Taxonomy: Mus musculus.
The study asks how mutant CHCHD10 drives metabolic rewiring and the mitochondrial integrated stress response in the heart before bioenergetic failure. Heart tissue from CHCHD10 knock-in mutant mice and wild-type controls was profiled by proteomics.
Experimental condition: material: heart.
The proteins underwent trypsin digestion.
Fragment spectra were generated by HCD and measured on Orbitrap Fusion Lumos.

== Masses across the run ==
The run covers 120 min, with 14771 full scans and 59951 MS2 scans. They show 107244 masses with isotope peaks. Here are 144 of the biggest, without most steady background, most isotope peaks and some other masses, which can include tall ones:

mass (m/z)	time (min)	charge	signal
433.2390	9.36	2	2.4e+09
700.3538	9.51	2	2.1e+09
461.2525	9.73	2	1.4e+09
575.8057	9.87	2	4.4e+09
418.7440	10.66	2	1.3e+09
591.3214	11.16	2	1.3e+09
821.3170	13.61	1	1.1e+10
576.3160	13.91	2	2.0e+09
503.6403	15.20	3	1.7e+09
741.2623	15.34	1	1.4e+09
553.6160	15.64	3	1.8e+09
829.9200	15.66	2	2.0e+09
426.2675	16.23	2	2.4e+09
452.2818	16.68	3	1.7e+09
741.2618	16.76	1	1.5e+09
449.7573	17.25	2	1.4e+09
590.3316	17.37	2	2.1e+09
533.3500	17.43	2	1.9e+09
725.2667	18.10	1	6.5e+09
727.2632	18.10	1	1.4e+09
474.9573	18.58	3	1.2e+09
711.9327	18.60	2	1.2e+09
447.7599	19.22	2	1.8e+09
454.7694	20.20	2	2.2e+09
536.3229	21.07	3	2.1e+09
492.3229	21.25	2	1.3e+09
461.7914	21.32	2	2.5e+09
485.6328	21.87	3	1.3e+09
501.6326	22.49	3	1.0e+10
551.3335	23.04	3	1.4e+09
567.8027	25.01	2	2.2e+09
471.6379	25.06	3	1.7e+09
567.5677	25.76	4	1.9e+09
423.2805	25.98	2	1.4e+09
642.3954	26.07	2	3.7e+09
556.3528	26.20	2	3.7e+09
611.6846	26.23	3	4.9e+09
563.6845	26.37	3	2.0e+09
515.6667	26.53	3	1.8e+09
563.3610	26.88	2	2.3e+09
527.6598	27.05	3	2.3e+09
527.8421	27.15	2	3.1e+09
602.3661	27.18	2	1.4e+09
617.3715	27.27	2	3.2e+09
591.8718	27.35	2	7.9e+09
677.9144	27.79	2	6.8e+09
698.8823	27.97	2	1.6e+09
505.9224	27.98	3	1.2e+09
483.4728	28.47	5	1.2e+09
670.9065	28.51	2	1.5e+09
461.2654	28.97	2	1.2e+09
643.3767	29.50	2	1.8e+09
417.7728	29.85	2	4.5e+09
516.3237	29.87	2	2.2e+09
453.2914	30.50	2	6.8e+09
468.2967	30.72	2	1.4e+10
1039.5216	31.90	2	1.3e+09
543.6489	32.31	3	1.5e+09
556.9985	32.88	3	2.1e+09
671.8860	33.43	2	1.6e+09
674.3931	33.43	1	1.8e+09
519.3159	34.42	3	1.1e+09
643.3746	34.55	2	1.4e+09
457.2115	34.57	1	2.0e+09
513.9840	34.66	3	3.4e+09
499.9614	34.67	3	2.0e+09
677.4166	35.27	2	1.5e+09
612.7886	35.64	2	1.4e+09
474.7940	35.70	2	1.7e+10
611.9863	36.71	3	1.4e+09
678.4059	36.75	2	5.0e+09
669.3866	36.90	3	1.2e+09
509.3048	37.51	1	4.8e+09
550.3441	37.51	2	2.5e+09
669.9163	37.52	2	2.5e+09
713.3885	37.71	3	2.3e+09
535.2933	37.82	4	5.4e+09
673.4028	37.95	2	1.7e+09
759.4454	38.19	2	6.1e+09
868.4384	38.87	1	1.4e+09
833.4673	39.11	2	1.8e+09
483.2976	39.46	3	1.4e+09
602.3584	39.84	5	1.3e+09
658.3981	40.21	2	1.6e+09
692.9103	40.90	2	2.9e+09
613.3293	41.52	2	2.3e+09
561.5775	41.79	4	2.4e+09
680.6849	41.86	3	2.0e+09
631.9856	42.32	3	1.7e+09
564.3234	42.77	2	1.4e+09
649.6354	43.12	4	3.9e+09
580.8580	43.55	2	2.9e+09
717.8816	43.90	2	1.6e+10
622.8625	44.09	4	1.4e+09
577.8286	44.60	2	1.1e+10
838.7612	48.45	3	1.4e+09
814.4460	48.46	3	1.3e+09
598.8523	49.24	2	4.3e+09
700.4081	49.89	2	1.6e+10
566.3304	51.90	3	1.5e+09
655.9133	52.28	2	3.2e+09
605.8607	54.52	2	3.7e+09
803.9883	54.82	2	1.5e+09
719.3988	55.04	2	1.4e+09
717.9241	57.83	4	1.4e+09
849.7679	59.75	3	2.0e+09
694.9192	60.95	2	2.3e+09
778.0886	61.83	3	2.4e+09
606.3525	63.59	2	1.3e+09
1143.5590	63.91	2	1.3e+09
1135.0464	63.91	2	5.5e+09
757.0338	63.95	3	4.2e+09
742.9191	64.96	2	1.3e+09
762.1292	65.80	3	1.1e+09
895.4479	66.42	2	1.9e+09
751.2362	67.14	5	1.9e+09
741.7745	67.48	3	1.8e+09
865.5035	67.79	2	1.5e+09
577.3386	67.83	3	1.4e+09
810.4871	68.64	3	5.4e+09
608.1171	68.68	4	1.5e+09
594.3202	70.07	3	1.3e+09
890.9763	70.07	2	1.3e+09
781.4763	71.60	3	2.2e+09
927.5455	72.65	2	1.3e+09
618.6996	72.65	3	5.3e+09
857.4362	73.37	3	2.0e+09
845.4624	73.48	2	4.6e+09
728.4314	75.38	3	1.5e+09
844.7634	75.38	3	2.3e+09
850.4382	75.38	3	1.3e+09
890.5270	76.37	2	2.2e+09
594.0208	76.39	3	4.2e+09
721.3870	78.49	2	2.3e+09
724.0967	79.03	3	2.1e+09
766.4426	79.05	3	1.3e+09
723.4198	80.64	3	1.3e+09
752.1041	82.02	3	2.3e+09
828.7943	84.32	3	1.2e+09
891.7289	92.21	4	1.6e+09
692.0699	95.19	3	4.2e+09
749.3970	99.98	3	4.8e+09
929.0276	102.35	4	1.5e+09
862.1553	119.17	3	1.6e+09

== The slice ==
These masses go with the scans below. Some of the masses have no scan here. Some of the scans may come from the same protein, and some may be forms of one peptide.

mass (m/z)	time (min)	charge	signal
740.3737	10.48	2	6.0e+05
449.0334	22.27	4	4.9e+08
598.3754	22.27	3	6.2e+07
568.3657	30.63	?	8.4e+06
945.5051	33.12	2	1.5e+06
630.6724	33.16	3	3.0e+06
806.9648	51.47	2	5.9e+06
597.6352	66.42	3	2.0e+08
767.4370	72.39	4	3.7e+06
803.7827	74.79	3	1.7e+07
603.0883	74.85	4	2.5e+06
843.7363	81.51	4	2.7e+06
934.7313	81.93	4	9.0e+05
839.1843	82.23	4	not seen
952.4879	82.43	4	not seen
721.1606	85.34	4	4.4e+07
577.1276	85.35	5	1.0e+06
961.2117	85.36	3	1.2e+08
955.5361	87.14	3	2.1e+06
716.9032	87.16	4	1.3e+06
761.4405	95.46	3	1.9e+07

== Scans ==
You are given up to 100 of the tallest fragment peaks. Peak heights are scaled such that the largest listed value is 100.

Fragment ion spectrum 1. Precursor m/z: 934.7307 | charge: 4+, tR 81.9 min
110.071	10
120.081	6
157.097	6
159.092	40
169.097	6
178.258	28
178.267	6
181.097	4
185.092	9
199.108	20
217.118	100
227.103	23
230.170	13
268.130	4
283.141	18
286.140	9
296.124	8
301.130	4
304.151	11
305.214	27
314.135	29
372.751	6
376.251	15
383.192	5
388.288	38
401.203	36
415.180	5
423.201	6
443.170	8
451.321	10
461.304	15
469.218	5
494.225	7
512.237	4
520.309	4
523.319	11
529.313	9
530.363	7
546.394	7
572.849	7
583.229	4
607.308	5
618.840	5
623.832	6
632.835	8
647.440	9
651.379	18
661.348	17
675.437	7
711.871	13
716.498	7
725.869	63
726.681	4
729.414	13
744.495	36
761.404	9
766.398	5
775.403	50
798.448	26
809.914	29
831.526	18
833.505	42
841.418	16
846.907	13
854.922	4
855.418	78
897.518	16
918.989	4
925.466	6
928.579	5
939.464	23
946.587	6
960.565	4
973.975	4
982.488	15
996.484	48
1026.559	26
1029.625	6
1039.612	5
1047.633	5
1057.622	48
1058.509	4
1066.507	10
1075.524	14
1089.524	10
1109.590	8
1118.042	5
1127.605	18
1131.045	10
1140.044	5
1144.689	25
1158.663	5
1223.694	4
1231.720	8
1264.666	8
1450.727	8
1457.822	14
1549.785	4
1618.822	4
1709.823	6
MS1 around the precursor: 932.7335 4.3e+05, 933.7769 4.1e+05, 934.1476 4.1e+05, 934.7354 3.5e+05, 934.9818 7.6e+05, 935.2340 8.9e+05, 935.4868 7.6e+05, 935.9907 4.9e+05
Matched peaks: 217.118 y2+, 304.151 y3+, 401.203 y4+, 833.505 y5+, 946.587 y6+, 1047.633 y7+, 1144.689 y8+, 572.849 y8++, 1231.720 y9+, 1457.822 y11+, 729.414 y11++, 376.251 b1+, 523.319 b2+, 651.379 b3+, 798.448 b4+, 897.518 b5+, 1026.559 b6+, 1127.605 b7+, 1264.666 b8+, 632.835 b8++, 661.348 b9++, 1450.727 b10+, 725.869 b10++, 1549.785 b11+, 775.403 b11++, 1709.823 b12+, 855.418 b12++, 939.464 b14++, 996.484 b15++, 1089.524 b16++, 1140.044 b17++, 199.108 y2-H2O+, 286.140 y3-H2O+, 383.192 y4-H2O+, 928.579 y6-H2O+, 1029.625 y7-H2O+, 1109.590 b7-H2O+, 623.832 b8-H2O++, 766.398 b11-H2O++, 846.907 b12-NH3++, 1131.045 b17-H2O++, 157.097 int(SP-CO), 169.097 int(PA), 185.092 int(SP), 227.103 int(PE), 283.141 int(PAN), 296.124 int(PES-H2O), 301.130 int(NW), 314.135 int(PES), 415.180 int(TPES), 423.201 int(FQF), 443.170 int(C(+57.02)PAN), 469.218 int(PANW), 512.237 int(PESPT), 530.363 int(K(+304.21)P), 546.394 int(IK(+304.21)), 647.440 int(TIK(+304.21)), 744.495 int(PTIK(+304.21)), 110.071 imm H, 120.081 imm F, 159.092 imm W, 305.214 whole tag
Possible sequences:
#1 (+304.21)-AFQFVETHGEVC(+57.02)PANWTPESPTIK(+304.21)PSPT, 99%
Source protein: Thioredoxin-dependent peroxide reductase, mitochondrial (Prdx3, P20108)

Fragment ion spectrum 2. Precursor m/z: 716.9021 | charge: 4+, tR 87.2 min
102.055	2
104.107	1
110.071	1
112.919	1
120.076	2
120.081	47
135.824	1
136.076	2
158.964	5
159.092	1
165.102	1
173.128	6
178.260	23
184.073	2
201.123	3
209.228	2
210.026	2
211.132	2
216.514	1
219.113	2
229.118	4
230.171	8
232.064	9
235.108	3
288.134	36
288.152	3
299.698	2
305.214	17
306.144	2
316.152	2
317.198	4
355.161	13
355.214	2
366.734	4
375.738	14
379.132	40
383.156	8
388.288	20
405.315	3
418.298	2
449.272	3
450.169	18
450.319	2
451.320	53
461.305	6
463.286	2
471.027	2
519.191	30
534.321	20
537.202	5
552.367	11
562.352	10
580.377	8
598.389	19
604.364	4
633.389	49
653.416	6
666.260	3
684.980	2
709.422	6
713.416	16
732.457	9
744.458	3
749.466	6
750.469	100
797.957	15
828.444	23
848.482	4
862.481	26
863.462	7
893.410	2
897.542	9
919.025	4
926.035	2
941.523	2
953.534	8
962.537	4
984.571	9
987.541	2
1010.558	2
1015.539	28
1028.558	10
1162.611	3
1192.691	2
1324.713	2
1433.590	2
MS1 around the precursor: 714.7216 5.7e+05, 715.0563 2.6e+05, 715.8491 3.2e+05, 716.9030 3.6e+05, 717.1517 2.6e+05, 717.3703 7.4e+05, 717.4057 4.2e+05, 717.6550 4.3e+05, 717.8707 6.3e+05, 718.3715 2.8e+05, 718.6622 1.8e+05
Matched peaks: 451.320 y1+, 598.389 y2+, 299.698 y2++, 713.416 y3+, 828.444 y4+, 941.523 y5+, 1028.558 y6+, 463.286 b2+, 534.321 b3+, 633.389 b4+, 732.457 b5+, 1015.539 b8+, 1162.611 b9+, 797.957 b10++, 862.481 b11++, 919.025 b12++, 962.537 b13++, 580.377 y2-H2O+, 1010.558 y6-H2O+, 953.534 b13-H2O++, 987.541 a8+, 316.152 int(SLD), 383.156 int(VN(-17.03)GE), 709.422 int(EFK(+304.21)), 102.055 imm E, 120.081 imm F, 305.214 whole tag
Possible sequences:
#1 (+304.21)-GTAVVN(-17.03)GEFK(+304.21)ELSLDDFK(+304.21), 70%
Source protein: Thioredoxin-dependent peroxide reductase, mitochondrial (Prdx3, P20108), if the peptide is right

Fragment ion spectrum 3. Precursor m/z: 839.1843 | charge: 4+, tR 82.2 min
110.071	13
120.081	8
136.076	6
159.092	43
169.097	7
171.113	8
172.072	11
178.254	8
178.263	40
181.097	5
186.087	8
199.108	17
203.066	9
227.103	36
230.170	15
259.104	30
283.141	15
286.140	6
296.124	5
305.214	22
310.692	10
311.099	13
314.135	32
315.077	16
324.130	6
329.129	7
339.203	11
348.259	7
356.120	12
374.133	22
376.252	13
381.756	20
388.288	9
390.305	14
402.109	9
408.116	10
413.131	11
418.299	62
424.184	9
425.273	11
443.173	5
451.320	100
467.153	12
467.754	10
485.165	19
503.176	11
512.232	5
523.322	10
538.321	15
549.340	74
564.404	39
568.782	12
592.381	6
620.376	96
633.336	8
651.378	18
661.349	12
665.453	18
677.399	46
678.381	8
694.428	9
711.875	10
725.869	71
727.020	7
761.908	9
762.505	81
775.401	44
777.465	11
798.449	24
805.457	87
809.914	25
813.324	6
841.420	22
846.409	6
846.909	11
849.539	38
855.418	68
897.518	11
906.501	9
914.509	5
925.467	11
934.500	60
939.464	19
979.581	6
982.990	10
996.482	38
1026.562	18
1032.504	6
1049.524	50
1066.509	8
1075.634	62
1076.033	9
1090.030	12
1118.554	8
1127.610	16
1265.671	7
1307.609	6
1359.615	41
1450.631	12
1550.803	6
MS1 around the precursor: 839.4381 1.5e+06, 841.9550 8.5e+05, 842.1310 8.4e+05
Compared with scan 1, the neutral mass is about 382.19 Da lighter. Recurring here: scan 1's b6+, b7+, b9++, b10++, b11++, b12++, b14++ and b15++. Shifted by that mass, divided by the ion's charge: that scan's y5+ to 451.320 (y1+ here), y6+ to 564.404 (y2+ here), y7+ to 665.453 (y3+ here), y8+ to 762.505 (y4+ here), y8++ to 381.756 (y4++ here).
Matched peaks: 451.320 y1+, 564.404 y2+, 665.453 y3+, 762.505 y4+, 381.756 y4++, 849.539 y5+, 425.273 y5++, 1075.634 y7+, 538.321 y7++, 376.252 b1+, 523.322 b2+, 651.378 b3+, 798.449 b4+, 897.518 b5+, 1026.562 b6+, 1127.610 b7+, 661.349 b9++, 725.869 b10++, 775.401 b11++, 855.418 b12++, 939.464 b14++, 996.482 b15++, 846.409 b12-H2O++, 846.909 b12-NH3++, 348.259 a1+, 283.141 int(PAN), 286.140 int(GEV), 296.124 int(PES-H2O), 314.135 int(PES), 324.130 int(HGE), 329.129 int(C(+57.02)PA), 443.173 int(C(+57.02)PAN), 512.232 int(PESPT), 110.071 imm H, 120.081 imm F, 159.092 imm W, 305.214 whole tag
Possible sequences:
#1 (+304.21)-AFQFVETHGEVC(+57.02)PANWTPESPTIK(+304.21), 99%
Source protein: Thioredoxin-dependent peroxide reductase, mitochondrial (Prdx3, P20108)

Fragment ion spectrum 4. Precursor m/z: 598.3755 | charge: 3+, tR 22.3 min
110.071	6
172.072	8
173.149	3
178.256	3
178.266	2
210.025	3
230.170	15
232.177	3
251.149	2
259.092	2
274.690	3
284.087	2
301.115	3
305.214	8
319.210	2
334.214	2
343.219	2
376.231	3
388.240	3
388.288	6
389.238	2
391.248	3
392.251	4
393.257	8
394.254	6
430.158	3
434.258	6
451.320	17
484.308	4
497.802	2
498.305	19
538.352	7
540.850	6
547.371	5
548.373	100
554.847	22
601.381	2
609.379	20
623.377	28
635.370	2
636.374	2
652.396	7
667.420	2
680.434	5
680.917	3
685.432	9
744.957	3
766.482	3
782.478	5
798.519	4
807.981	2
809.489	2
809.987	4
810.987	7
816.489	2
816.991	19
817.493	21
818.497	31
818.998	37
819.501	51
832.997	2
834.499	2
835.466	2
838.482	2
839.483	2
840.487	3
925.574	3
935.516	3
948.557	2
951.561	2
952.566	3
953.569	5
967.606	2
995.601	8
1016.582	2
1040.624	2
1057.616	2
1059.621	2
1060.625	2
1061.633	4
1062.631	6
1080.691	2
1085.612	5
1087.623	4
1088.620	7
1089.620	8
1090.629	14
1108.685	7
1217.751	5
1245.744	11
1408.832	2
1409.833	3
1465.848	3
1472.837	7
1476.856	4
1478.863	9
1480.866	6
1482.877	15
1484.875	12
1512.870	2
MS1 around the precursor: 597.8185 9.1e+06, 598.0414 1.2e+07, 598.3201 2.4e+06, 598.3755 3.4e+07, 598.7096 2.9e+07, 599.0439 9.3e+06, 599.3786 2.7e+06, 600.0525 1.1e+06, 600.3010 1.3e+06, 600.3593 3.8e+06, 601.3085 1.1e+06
Matched peaks: 451.320 y1+, 548.373 y2+, 274.690 y2++, 685.432 y3+, 343.219 y3++, 798.519 y4+, 680.434 y6++, 434.258 b1+, 995.601 b3+, 498.305 b3++, 1108.685 b4+, 554.847 b4++, 1245.744 b5+, 623.377 b5++, 667.420 y3-H2O+, 391.248 y4-NH3++, 967.606 a3+, 1080.691 a4+, 1217.751 a5+, 110.071 imm H, 305.214 whole tag
Possible sequences:
#1 (+304.21)-EK(+304.21)ELHPK(+304.21), 98%
Source protein: NADH dehydrogenase (Ubiquinone) flavoprotein 3 (Ndufv3, Q91WP8)

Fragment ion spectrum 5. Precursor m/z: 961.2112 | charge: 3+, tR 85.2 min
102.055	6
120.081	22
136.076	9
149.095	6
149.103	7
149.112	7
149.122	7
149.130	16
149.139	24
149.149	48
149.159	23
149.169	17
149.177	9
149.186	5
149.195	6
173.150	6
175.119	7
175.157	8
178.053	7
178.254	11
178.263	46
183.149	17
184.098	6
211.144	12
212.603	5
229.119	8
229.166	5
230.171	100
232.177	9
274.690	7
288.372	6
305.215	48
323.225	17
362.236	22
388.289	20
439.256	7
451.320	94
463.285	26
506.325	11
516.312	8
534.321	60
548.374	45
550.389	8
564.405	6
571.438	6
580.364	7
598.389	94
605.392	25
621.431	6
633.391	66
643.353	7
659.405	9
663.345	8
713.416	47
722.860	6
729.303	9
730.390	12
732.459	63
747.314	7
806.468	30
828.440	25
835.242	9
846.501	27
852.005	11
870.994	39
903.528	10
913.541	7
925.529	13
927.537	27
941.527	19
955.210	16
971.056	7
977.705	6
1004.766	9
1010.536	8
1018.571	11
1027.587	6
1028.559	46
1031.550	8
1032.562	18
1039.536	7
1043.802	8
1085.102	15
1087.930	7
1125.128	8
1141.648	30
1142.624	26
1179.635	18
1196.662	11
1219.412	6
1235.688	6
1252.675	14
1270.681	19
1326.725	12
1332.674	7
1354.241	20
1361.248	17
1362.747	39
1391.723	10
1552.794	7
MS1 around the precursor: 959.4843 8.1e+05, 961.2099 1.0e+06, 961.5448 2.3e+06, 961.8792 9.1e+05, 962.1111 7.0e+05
Matched peaks: 451.320 y1+, 598.389 y2+, 713.416 y3+, 828.440 y4+, 941.527 y5+, 1028.559 y6+, 1141.648 y7+, 1270.681 y8+, 852.005 y9++, 925.529 y10++, 1018.571 y12++, 1125.128 y14++, 362.236 b1+, 463.285 b2+, 534.321 b3+, 633.391 b4+, 732.459 b5+, 846.501 b6+, 903.528 b7+, 1032.562 b8+, 1179.635 b9+, 806.468 b10++, 870.994 b11++, 927.537 b12++, 971.056 b13++, 1027.587 b14++, 1085.102 b15++, 1142.624 b16++, 1010.536 y6-H2O+, 1252.675 y8-H2O+, 516.312 b3-H2O+, 506.325 a3+, 605.392 a4+, 955.210 precursor-H2O+++, 229.119 int(LD), 102.055 imm E, 120.081 imm F, 305.215 whole tag
Possible sequences:
#1 (+304.21)-GTAVVNGEFK(+304.21)ELSLDDFK(+304.21), 99%
Source protein: Thioredoxin-dependent peroxide reductase, mitochondrial (Prdx3, P20108)

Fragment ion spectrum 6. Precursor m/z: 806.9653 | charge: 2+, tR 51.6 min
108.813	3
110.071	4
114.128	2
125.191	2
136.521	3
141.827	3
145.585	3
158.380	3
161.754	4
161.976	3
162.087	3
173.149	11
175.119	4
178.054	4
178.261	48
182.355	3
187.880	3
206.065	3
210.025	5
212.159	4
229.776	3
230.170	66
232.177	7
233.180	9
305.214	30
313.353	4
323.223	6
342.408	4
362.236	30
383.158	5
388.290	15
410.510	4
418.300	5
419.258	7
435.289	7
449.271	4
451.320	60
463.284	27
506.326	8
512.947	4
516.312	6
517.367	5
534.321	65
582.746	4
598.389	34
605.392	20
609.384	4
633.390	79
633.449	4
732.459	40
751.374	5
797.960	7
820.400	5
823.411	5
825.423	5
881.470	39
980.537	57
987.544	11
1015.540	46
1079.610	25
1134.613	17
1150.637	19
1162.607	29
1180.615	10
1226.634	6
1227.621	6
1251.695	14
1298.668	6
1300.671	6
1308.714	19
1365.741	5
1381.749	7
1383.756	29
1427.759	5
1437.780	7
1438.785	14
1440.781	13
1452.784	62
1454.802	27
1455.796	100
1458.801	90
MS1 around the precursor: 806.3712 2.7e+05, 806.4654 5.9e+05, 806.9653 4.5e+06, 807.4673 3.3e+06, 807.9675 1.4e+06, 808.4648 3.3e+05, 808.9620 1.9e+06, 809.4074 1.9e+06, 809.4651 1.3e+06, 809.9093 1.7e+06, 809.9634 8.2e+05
Compared with scan 5, the neutral mass is about 1268.70 Da lighter. Shared peaks include that scan's b1+, b2+, b3+, b4+, b5+, y1+ and y2+.
Matched peaks: 451.320 y1+, 598.389 y2+, 881.470 y5+, 980.537 y6+, 1079.610 y7+, 1150.637 y8+, 1251.695 y9+, 362.236 b1+, 463.284 b2+, 534.321 b3+, 633.390 b4+, 732.459 b5+, 1015.540 b8+, 1162.607 b9+, 516.312 b3-H2O+, 435.289 a2+, 506.326 a3+, 605.392 a4+, 987.544 a8+, 1134.613 a9+, 797.960 precursor-H2O++, 383.158 int(VN(-17.03)GE), 305.214 whole tag
Possible sequences:
#1 (+304.21)-GTAVVN(-17.03)GEFK(+304.21), 70%
Source protein: Thioredoxin-dependent peroxide reductase, mitochondrial (Prdx3, P20108), if the peptide is right

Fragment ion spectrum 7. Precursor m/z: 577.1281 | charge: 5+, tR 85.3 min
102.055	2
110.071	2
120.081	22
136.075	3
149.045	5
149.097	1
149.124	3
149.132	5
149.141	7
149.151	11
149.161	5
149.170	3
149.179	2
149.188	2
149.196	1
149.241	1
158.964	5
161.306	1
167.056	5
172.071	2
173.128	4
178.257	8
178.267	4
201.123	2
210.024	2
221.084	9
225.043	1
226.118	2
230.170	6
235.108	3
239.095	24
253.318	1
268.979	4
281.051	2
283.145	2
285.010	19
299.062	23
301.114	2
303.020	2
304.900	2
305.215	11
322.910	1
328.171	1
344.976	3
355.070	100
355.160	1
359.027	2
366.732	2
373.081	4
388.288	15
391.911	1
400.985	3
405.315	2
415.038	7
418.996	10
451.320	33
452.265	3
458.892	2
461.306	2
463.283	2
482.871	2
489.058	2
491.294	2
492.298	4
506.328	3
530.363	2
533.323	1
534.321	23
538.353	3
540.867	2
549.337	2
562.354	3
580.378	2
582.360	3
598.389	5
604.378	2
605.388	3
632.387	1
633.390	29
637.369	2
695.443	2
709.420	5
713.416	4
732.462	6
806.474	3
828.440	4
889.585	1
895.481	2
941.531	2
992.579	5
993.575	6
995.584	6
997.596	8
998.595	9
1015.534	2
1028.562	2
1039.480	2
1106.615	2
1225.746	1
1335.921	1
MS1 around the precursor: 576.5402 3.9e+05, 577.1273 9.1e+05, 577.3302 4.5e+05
Same neutral mass as scan 5, at another charge and at about the same time. The peaks in common include that scan's b5+, b10++, y1+, y2+, y3+, y4+, y5+ and y6+.
Matched peaks: 451.320 y1+, 598.389 y2+, 713.416 y3+, 828.440 y4+, 941.531 y5+, 1028.562 y6+, 463.283 b2+, 534.321 b3+, 633.390 b4+, 732.462 b5+, 806.474 b10++, 580.378 y2-H2O+, 1015.534 b8-NH3+, 506.328 a3+, 301.114 int(NGE), 709.420 int(EFK(+304.21)), 102.055 imm E, 120.081 imm F, 305.215 whole tag
Possible sequences:
#1 (+304.21)-GTAVVNGEFK(+304.21)ELSLDDFK(+304.21), 99%
Source protein: Thioredoxin-dependent peroxide reductase, mitochondrial (Prdx3, P20108)

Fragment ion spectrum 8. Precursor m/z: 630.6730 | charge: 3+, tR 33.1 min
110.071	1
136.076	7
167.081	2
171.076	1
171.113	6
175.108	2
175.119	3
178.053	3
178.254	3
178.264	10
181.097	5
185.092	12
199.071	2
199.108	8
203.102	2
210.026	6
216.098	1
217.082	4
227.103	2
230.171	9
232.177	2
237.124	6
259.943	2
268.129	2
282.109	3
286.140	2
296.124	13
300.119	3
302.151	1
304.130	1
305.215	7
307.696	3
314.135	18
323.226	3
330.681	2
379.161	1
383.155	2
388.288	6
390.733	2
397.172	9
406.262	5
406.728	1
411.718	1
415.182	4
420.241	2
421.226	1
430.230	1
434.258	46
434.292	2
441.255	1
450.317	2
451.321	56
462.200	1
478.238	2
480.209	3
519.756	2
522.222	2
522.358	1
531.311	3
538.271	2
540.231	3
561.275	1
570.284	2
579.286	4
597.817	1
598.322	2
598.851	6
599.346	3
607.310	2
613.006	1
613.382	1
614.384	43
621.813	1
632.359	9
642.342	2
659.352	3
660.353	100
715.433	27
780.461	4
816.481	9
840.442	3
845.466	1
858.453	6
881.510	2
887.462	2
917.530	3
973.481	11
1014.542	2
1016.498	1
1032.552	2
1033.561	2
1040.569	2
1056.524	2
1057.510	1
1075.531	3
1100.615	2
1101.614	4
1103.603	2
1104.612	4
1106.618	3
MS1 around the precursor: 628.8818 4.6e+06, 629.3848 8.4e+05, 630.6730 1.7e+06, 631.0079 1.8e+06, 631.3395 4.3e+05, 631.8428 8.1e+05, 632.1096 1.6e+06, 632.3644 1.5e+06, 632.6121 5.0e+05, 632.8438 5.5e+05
Matched peaks: 451.321 y1+, 614.384 y2+, 307.696 y2++, 715.433 y3+, 816.481 y4+, 917.530 y5+, 1032.552 y6+, 434.258 b1+, 531.311 b2+, 660.353 b3+, 858.453 b5+, 973.481 b6+, 434.292 y1-NH3+, 1014.542 y6-H2O+, 642.342 b3-H2O+, 840.442 b5-H2O+, 1056.524 b7-H2O+, 406.262 a1+, 632.359 a3+, 171.113 int(PT-CO), 175.108 int(TT-CO), 181.097 int(PT-H2O), 185.092 int(TT-H2O), 199.071 int(TD-H2O), 199.108 int(PT), 203.102 int(TT), 217.082 int(TD), 227.103 int(PE), 296.124 int(PTD-H2O), 314.135 int(PTD), 415.182 int(PTDT), 540.231 int(PEPTD), 136.076 imm Y, 305.215 whole tag, 1033.561 y6+ iso1
Possible sequences:
#1 (+304.21)-EPEPTDTTTYK(+304.21), 99%
Source protein: NADH dehydrogenase (Ubiquinone) flavoprotein 3 (Ndufv3, Q91WP8)

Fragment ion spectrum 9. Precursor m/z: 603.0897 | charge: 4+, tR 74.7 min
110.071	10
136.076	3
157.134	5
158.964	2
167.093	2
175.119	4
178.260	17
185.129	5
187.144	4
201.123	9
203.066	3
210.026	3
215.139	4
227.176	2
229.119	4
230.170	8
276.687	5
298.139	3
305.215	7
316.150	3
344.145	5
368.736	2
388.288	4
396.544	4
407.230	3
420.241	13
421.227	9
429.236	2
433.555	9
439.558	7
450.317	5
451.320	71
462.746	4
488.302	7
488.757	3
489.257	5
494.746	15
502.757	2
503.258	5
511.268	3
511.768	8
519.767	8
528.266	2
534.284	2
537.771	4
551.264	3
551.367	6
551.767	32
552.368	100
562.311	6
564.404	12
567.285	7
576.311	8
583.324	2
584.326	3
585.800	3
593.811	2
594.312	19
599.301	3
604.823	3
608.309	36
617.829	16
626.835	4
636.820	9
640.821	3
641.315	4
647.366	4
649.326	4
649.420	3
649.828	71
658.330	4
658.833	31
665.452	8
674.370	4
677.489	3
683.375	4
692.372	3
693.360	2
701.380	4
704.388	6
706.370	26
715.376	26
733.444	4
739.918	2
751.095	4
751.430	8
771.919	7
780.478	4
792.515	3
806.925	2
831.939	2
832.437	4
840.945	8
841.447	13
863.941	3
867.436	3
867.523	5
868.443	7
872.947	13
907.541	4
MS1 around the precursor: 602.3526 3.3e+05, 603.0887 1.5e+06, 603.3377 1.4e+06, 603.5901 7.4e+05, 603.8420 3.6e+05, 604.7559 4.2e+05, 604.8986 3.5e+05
Matched peaks: 451.320 y1+, 552.368 y2+, 276.687 y2++, 665.452 y3+, 780.478 y4+, 420.241 b1+, 534.284 b3+, 647.366 b4+, 704.388 b5+, 841.447 b6+, 421.227 b6++, 494.746 b7++, 551.767 b8++, 608.309 b9++, 658.833 b10++, 715.376 b11++, 771.919 b12++, 872.947 b14++, 599.301 b9-H2O++, 649.828 b10-H2O++, 706.370 b11-H2O++, 806.925 b13-NH3++, 863.941 b14-H2O++, 187.144 int(IT-CO), 201.123 int(LS), 203.066 int(SD), 215.139 int(IT), 227.176 int(LL), 229.119 int(DI), 298.139 int(LSD-H2O), 316.150 int(LSD), 429.236 int(LLSD), 110.071 imm H, 305.215 whole tag
Possible sequences:
#1 (+304.21)-N(+0.98)GGLGHM(+15.99)NITLLSDITK(+304.21), 99%
Source protein: Thioredoxin-dependent peroxide reductase, mitochondrial (Prdx3, P20108)

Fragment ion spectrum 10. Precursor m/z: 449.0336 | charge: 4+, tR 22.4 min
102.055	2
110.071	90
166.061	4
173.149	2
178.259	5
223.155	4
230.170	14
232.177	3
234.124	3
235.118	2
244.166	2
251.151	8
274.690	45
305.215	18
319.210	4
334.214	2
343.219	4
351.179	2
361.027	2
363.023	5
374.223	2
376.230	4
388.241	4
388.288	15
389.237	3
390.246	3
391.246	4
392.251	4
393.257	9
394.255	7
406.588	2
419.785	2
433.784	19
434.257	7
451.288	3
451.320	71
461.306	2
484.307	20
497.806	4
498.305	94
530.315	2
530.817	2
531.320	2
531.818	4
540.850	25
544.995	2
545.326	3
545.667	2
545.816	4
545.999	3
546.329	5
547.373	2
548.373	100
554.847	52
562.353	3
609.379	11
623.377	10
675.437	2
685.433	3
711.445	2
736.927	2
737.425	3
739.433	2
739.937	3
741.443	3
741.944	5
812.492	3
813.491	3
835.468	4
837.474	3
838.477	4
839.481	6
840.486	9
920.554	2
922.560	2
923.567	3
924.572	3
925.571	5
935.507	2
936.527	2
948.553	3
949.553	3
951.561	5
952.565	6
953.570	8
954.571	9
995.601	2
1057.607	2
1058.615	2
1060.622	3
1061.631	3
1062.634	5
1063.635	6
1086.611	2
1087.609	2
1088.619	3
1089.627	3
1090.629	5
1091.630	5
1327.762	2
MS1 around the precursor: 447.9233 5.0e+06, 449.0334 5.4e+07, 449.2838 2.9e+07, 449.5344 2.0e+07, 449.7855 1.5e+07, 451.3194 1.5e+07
The same neutral mass as scan 4, in a different charge state and at about the same time. The peaks in common include scan 4's b3++, b4++, b5++, y1+, y2+, y2++, y3+ and y3++.
Matched peaks: 451.320 y1+, 548.373 y2+, 274.690 y2++, 685.433 y3+, 343.219 y3++, 434.257 b1+, 433.784 b2++, 995.601 b3+, 498.305 b3++, 554.847 b4++, 623.377 b5++, 391.246 y4-NH3++, 546.329 b4-NH3++, 223.155 int(LH-CO), 235.118 int(HP), 251.151 int(LH), 562.353 int(K(+304.21)E), 675.437 int(K(+304.21)EL), 812.492 int(K(+304.21)ELH), 102.055 imm E, 110.071 imm H, 305.215 whole tag, 813.491 int(K(+304.21)ELH) iso1
Possible sequences:
#1 (+304.21)-EK(+304.21)ELHPK(+304.21), 99%
Source protein: NADH dehydrogenase (Ubiquinone) flavoprotein 3 (Ndufv3, Q91WP8)

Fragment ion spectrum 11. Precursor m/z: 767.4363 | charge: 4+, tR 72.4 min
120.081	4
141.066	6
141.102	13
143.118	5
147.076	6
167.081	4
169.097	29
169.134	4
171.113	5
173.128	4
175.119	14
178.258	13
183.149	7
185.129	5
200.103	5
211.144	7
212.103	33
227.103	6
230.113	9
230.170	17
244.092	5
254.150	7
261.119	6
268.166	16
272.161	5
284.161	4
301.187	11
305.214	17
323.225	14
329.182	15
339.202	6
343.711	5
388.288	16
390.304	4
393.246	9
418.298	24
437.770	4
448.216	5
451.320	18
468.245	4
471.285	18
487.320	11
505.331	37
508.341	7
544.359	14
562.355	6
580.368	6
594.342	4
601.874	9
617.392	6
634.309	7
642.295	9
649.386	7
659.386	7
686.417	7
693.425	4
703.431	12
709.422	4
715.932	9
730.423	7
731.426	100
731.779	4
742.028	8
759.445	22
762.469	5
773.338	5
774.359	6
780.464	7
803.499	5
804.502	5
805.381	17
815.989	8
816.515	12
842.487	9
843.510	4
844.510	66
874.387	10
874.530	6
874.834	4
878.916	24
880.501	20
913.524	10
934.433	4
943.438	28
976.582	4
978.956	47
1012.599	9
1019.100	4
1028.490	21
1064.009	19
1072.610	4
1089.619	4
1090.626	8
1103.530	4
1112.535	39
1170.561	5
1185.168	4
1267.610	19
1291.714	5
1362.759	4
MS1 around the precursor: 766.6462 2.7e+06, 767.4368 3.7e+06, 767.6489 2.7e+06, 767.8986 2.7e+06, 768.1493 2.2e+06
Matched peaks: 451.320 y1+, 508.341 y2+, 544.359 y4++, 601.874 y5++, 659.386 y6++, 715.932 y7++, 759.445 y8++, 815.989 y9++, 880.501 y10++, 780.464 y12+++, 842.487 y14+++, 913.524 y16+++, 230.113 b3+, 329.182 b4+, 141.066 b2-H2O+, 212.103 b3-H2O+, 301.187 a4+, 120.081 imm F, 305.214 whole tag
Possible sequences:
#1 GTAVVNGEFK(+304.21)ELSLDDFK(+304.21)GK(+304.21), 99%
Source protein: Thioredoxin-dependent peroxide reductase, mitochondrial (Prdx3, P20108)

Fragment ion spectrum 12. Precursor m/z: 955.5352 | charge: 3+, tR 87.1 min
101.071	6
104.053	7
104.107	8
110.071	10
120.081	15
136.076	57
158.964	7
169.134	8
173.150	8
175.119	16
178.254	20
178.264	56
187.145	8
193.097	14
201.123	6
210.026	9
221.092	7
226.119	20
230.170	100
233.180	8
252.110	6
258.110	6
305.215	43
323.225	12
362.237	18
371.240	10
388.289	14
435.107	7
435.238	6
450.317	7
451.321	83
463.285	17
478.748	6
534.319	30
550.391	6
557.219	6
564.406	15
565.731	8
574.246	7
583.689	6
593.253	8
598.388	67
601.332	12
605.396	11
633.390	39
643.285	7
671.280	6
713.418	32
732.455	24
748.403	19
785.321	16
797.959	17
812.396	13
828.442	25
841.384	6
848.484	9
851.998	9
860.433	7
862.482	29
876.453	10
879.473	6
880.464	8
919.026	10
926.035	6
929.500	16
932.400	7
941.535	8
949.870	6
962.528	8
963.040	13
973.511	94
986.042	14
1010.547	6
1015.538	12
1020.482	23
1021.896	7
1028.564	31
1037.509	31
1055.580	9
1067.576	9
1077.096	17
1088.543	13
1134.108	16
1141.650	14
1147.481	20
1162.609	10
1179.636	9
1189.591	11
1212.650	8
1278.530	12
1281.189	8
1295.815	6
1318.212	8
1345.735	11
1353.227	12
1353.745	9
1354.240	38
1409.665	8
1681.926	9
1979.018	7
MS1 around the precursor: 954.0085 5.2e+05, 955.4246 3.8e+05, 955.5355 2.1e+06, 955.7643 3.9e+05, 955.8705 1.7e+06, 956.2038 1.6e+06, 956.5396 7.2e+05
Against scan 7, the neutral mass is about 17.02 Da lighter. The peaks in common include scan 7's b4+, b5+, y1+, y2+, y3+, y4+, y5+ and y6+. Shifted by that mass, divided by the ion's charge: scan 7's b10++ to 797.959.
Matched peaks: 451.321 y1+, 598.388 y2+, 713.418 y3+, 828.442 y4+, 941.535 y5+, 1028.564 y6+, 1141.650 y7+, 851.998 y9++, 362.237 b1+, 463.285 b2+, 534.319 b3+, 633.390 b4+, 732.455 b5+, 1015.538 b8+, 1162.609 b9+, 797.959 b10++, 862.482 b11++, 919.026 b12++, 962.528 b13++, 1134.108 b16++, 1010.547 y6-H2O+, 605.396 a4+, 949.870 precursor-NH3+++, 120.081 imm F, 305.215 whole tag
Possible sequences:
#1 (+304.21)-GTAVVN(-17.03)GEFK(+304.21)ELSLDDFK(+304.21), 70%
Source protein: Thioredoxin-dependent peroxide reductase, mitochondrial (Prdx3, P20108), if the peptide is right

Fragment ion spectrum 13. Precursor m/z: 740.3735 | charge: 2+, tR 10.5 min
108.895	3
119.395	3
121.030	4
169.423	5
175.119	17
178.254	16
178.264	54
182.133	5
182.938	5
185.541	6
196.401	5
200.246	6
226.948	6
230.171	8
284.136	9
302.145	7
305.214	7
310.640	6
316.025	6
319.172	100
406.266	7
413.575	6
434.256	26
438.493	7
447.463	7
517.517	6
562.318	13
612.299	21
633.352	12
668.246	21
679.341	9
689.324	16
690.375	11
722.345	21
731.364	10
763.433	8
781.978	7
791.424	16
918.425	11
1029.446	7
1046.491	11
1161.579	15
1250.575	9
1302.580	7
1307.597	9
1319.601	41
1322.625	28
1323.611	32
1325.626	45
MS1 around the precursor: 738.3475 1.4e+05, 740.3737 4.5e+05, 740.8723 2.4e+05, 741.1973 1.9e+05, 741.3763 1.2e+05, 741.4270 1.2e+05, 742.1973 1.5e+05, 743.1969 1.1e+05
Matched peaks: 175.119 y1+, 319.172 y3+, 689.324 y7+, 918.425 y10+, 1046.491 y11+, 434.256 b1+, 562.318 b2+, 633.352 b3+, 690.375 b4+, 791.424 b5+, 1161.579 b9+, 302.145 y3-NH3+, 1029.446 y11-NH3+, 406.266 a1+, 763.433 a5+, 731.364 precursor-H2O++, 305.214 whole tag
Possible sequences:
#1 (+304.21)-EQAGTPASDGSR, 99%
Source protein: Junction-mediating and -regulatory protein (Jmy, Q9QXM1)

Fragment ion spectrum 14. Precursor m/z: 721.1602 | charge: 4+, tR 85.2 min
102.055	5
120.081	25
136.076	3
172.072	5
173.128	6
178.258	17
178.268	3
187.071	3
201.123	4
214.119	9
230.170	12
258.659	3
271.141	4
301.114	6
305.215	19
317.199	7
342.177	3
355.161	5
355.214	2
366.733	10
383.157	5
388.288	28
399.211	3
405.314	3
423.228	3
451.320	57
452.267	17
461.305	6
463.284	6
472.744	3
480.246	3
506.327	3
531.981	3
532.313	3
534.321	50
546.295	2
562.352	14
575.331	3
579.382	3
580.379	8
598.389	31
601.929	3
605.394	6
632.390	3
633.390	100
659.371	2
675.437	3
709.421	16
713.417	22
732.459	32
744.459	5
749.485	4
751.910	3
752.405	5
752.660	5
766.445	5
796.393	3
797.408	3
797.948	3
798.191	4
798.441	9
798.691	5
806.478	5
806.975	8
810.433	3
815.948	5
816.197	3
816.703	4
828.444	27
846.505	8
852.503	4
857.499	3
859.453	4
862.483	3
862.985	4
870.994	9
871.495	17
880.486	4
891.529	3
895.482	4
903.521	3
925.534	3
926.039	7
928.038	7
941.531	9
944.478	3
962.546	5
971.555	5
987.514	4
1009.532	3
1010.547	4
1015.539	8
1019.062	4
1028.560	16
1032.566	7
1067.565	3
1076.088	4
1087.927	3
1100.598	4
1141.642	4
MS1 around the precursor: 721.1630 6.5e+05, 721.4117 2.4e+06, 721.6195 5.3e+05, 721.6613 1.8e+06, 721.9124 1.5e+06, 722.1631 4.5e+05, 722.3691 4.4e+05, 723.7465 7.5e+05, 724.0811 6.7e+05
The same neutral mass as scan 5, at another charge and at about the same time. Shared peaks include that scan's y1+, y2+, y3+, y4+, y5+, y6+, y7+ and y10++.
Matched peaks: 451.320 y1+, 598.389 y2+, 713.417 y3+, 828.444 y4+, 941.531 y5+, 1028.560 y6+, 1141.642 y7+, 925.534 y10++, 463.284 b2+, 534.321 b3+, 633.390 b4+, 732.459 b5+, 846.505 b6+, 903.521 b7+, 1032.566 b8+, 806.478 b10++, 870.994 b11++, 580.379 y2-H2O+, 810.433 y4-H2O+, 1010.547 y6-H2O+, 1015.539 b8-NH3+, 862.483 b11-NH3++, 962.546 b13-NH3++, 506.327 a3+, 605.394 a4+, 172.072 int(NG), 173.128 int(LS-CO), 187.071 int(GE), 201.123 int(LS), 214.119 int(VN), 271.141 int(VNG), 301.114 int(NGE), 562.352 int(K(+304.21)E), 675.437 int(K(+304.21)EL), 709.421 int(EFK(+304.21)), 766.445 int(GEFK(+304.21)), 102.055 imm E, 120.081 imm F, 305.215 whole tag, 806.975 b10++ iso1, 862.985 b11-NH3++ iso1, 871.495 b11++ iso1, 926.039 y10++ iso1
Possible sequences:
#1 (+304.21)-GTAVVNGEFK(+304.21)ELSLDDFK(+304.21), 99%
Source protein: Thioredoxin-dependent peroxide reductase, mitochondrial (Prdx3, P20108)

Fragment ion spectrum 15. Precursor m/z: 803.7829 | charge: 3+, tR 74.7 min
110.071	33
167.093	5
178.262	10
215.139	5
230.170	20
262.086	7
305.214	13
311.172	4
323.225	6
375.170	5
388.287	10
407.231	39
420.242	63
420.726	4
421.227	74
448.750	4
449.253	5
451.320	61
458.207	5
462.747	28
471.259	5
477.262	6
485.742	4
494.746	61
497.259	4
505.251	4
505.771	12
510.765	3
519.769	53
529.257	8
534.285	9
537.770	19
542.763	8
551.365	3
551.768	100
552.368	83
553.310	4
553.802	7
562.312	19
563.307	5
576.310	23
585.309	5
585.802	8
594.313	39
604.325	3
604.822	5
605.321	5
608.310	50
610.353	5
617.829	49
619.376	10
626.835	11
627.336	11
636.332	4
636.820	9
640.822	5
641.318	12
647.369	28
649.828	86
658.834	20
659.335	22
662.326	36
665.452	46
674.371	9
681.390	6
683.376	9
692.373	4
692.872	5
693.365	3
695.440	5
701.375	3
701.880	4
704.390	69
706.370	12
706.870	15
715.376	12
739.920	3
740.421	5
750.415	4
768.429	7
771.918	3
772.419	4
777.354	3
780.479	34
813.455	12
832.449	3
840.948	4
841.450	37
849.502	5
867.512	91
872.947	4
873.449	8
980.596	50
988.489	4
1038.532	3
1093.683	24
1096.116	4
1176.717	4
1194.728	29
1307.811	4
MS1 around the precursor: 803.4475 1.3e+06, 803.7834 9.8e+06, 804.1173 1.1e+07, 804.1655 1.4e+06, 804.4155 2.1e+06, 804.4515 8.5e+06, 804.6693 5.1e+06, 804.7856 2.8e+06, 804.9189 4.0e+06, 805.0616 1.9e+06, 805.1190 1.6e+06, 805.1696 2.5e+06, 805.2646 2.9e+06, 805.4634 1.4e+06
Same neutral mass as scan 9, in a different charge state and at about the same time. The peaks in common include that scan's b10++, b11++, b12++, b14++, y1+, y2+, y3+ and y4+.
Matched peaks: 451.320 y1+, 552.368 y2+, 665.452 y3+, 780.479 y4+, 867.512 y5+, 980.596 y6+, 1093.683 y7+, 1194.728 y8+, 1307.811 y9+, 420.242 b1+, 477.262 b2+, 534.285 b3+, 647.369 b4+, 704.390 b5+, 841.450 b6+, 421.227 b6++, 988.489 b7+, 494.746 b7++, 551.768 b8++, 608.310 b9++, 658.834 b10++, 715.376 b11++, 771.918 b12++, 872.947 b14++, 849.502 y5-H2O+, 1176.717 y8-H2O+, 485.742 b7-H2O++, 1038.532 b8-CH4SO+, 542.763 b8-H2O++, 649.828 b10-H2O++, 706.370 b11-H2O++, 619.376 a4+, 813.455 a6+, 215.139 int(IT), 262.086 int(M(+15.99)N), 375.170 int(M(+15.99)NI), 110.071 imm H, 305.214 whole tag, 659.335 b10++ iso1, 706.870 b11-H2O++ iso1, 772.419 b12++ iso1, 873.449 b14++ iso1
Possible sequences:
#1 (+304.21)-N(+0.98)GGLGHM(+15.99)NITLLSDITK(+304.21), 99%
Source protein: Thioredoxin-dependent peroxide reductase, mitochondrial (Prdx3, P20108)

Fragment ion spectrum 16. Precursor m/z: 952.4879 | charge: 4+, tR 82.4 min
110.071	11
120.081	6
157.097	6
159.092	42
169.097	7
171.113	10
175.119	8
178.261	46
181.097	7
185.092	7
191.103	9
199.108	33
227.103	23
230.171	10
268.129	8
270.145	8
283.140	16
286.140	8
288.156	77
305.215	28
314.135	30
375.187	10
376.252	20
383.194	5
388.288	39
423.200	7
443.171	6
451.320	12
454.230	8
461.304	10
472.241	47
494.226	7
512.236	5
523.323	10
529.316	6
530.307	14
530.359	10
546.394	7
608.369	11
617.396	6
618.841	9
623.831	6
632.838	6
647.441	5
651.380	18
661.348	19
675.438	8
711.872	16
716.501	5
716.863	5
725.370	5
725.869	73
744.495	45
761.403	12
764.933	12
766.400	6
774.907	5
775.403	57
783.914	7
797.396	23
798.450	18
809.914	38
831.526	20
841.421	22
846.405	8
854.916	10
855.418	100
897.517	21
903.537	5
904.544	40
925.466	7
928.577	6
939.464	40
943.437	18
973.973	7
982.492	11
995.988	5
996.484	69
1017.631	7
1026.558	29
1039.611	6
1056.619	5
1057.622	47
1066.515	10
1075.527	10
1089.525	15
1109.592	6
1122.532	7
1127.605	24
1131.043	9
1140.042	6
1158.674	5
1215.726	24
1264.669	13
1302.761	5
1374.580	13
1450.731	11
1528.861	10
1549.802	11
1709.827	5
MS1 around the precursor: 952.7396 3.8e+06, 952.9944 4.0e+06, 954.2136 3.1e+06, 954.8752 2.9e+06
Compared with scan 1, this peptide measures about 71.03 Da heavier. Recurring here: that scan's b11+, b11++, b12+, b12++, b14++, b15++, b16++ and b17++. Moved by the same mass: scan 1's y2+ to 288.156 (y3+ here), y3+ to 375.187 (y4+ here), y4+ to 472.241 (y5+ here), y5+ to 904.544 (y6+ here), y6+ to 1017.631 (y7+ here).
Matched peaks: 191.103 y2+, 288.156 y3+, 375.187 y4+, 472.241 y5+, 904.544 y6+, 1017.631 y7+, 1215.726 y9+, 608.369 y9++, 1302.761 y10+, 1528.861 y12+, 764.933 y12++, 376.252 b1+, 523.323 b2+, 651.380 b3+, 798.450 b4+, 897.517 b5+, 1026.558 b6+, 1127.605 b7+, 1264.669 b8+, 632.838 b8++, 661.348 b9++, 1450.731 b10+, 725.869 b10++, 1549.802 b11+, 775.403 b11++, 1709.827 b12+, 855.418 b12++, 939.464 b14++, 996.484 b15++, 1089.525 b16++, 1140.042 b17++, 270.145 y3-H2O+, 454.230 y5-H2O+, 1109.592 b7-H2O+, 623.831 b8-H2O++, 716.863 b10-H2O++, 766.400 b11-H2O++, 1131.043 b17-H2O++, 157.097 int(SP-CO), 169.097 int(PA), 171.113 int(TP-CO), 181.097 int(TP-H2O), 185.092 int(SP), 199.108 int(TP), 227.103 int(PE), 268.129 int(GEV-H2O), 283.140 int(PAN), 286.140 int(GEV), 314.135 int(PES), 383.194 int(PSPT), 423.200 int(FQF), 443.171 int(C(+57.02)PAN), 512.236 int(PESPT), 530.359 int(K(+304.21)P), 546.394 int(IK(+304.21)), 617.396 int(K(+304.21)PS), 647.441 int(TIK(+304.21)), 744.495 int(PTIK(+304.21)), 928.577 int(PTIK(+304.21)PS), 110.071 imm H, 120.081 imm F, 159.092 imm W, 305.215 whole tag
Possible sequences:
#1 (+304.21)-AFQFVETHGEVC(+57.02)PANWTPESPTIK(+304.21)PSPTA, 99%
Source protein: Thioredoxin-dependent peroxide reductase, mitochondrial (Prdx3, P20108)

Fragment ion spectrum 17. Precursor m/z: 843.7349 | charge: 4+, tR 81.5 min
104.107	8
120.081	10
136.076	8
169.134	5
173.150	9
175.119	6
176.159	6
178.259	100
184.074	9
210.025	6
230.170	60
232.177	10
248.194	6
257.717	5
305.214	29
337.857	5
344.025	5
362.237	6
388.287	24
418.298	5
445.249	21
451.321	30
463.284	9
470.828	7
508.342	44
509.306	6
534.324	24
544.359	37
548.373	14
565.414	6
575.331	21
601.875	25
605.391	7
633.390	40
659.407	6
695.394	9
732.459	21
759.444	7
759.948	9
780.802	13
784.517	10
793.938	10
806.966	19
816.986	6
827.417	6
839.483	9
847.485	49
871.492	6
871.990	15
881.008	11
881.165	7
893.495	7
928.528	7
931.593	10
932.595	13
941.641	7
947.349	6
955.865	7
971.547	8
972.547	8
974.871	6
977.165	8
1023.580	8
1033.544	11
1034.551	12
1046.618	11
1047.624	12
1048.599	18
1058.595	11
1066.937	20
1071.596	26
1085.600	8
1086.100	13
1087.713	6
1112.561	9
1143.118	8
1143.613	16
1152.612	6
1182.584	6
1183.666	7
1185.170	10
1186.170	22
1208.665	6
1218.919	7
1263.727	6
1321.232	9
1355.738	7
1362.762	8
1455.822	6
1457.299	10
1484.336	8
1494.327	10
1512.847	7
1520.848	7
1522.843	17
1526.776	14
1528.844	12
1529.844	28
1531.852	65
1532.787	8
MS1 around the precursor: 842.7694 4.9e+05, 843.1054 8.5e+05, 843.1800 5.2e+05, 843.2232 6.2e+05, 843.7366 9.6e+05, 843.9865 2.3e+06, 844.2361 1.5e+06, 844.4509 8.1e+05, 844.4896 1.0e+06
Against scan 11, the neutral mass is about 305.19 Da heavier. Recurring here: that scan's y1+, y2+, y4++, y5++ and y8++.
Matched peaks: 451.321 y1+, 508.342 y2+, 470.828 y3++, 1087.713 y4+, 544.359 y4++, 601.875 y5++, 759.444 y8++, 362.237 b1+, 463.284 b2+, 534.324 b3+, 633.390 b4+, 732.459 b5+, 847.485 b6+, 1033.544 b8+, 806.966 b10++, 871.492 b11++, 971.547 b13++, 1085.600 b15++, 1143.118 b16++, 871.990 y10-NH3++, 605.391 a4+, 839.483 precursor-NH3++++, 120.081 imm F, 305.214 whole tag, 759.948 y8++ iso1, 1034.551 b8+ iso1, 1086.100 b15++ iso1, 1143.613 b16++ iso1
Possible sequences:
#1 (+304.21)-GTAVVN(+0.98)GEFK(+304.21)ELSLDDFK(+304.21)GK(+304.21), 99%
Source protein: Thioredoxin-dependent peroxide reductase, mitochondrial (Prdx3, P20108)

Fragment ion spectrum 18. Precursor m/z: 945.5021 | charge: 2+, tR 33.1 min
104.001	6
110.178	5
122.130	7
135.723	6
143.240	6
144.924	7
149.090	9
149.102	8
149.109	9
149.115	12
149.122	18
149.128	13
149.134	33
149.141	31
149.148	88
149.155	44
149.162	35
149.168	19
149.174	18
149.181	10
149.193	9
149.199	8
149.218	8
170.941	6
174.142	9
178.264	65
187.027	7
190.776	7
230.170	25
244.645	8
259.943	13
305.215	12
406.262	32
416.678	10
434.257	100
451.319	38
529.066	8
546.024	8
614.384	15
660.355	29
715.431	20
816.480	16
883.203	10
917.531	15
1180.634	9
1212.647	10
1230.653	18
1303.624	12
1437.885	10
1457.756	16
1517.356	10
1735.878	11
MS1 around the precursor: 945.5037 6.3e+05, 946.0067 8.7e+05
The same neutral mass as scan 8, at another charge and at about the same time. Shared peaks include scan 8's b1+, b3+, y1+, y2+, y3+, y4+ and y5+.
Matched peaks: 451.319 y1+, 614.384 y2+, 715.431 y3+, 816.480 y4+, 917.531 y5+, 1230.653 y8+, 434.257 b1+, 660.355 b3+, 1212.647 y8-H2O+, 406.262 a1+, 305.215 whole tag
Possible sequences:
#1 (+304.21)-EPEPTDTTTYK(+304.21), 99%
Source protein: NADH dehydrogenase (Ubiquinone) flavoprotein 3 (Ndufv3, Q91WP8)

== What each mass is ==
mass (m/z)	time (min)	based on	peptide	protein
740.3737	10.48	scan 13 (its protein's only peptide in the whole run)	(+304.21)-EQAGTPASDGSR	Jmy (rests on one peptide)
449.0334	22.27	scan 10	(+304.21)-EK(+304.21)ELHPK(+304.21)	Ndufv3
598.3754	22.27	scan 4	(+304.21)-EK(+304.21)ELHPK(+304.21)	Ndufv3
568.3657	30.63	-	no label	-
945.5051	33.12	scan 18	(+304.21)-EPEPTDTTTYK(+304.21)	Ndufv3
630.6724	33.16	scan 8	(+304.21)-EPEPTDTTTYK(+304.21)	Ndufv3
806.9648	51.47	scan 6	(+304.21)-GTAVVN(-17.03)GEFK(+304.21) (uncertain)	Prdx3, if the peptide is right
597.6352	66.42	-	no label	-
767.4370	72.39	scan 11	GTAVVNGEFK(+304.21)ELSLDDFK(+304.21)GK(+304.21)	Prdx3
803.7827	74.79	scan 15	(+304.21)-N(+0.98)GGLGHM(+15.99)NITLLSDITK(+304.21)	Prdx3
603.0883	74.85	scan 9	(+304.21)-N(+0.98)GGLGHM(+15.99)NITLLSDITK(+304.21)	Prdx3
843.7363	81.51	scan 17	(+304.21)-GTAVVN(+0.98)GEFK(+304.21)ELSLDDFK(+304.21)GK(+304.21)	Prdx3
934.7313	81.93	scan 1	(+304.21)-AFQFVETHGEVC(+57.02)PANWTPESPTIK(+304.21)PSPT	Prdx3
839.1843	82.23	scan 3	(+304.21)-AFQFVETHGEVC(+57.02)PANWTPESPTIK(+304.21)	Prdx3
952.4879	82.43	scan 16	(+304.21)-AFQFVETHGEVC(+57.02)PANWTPESPTIK(+304.21)PSPTA	Prdx3
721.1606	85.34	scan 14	(+304.21)-GTAVVNGEFK(+304.21)ELSLDDFK(+304.21)	Prdx3
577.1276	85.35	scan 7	(+304.21)-GTAVVNGEFK(+304.21)ELSLDDFK(+304.21)	Prdx3
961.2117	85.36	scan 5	(+304.21)-GTAVVNGEFK(+304.21)ELSLDDFK(+304.21)	Prdx3
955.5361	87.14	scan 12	(+304.21)-GTAVVN(-17.03)GEFK(+304.21)ELSLDDFK(+304.21) (uncertain)	Prdx3, if the peptide is right
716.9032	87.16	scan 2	(+304.21)-GTAVVN(-17.03)GEFK(+304.21)ELSLDDFK(+304.21) (uncertain)	Prdx3, if the peptide is right
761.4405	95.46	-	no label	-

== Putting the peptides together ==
- Scans 1, 3, 5, 7, 9, 11, 14, 15, 16 and 17: 6 peptides of Thioredoxin-dependent peroxide reductase, mitochondrial (Prdx3, P20108). These scans cover residues 75-94, 151-167 and 219-247 of its 257 residues. Scans 2, 6 and 12 may belong here too.
- Scans 4, 8, 10 and 18: 2 peptides of NADH dehydrogenase (Ubiquinone) flavoprotein 3 (Ndufv3, Q91WP8). These scans cover residues 45-51 and 423-433 of its 469 residues.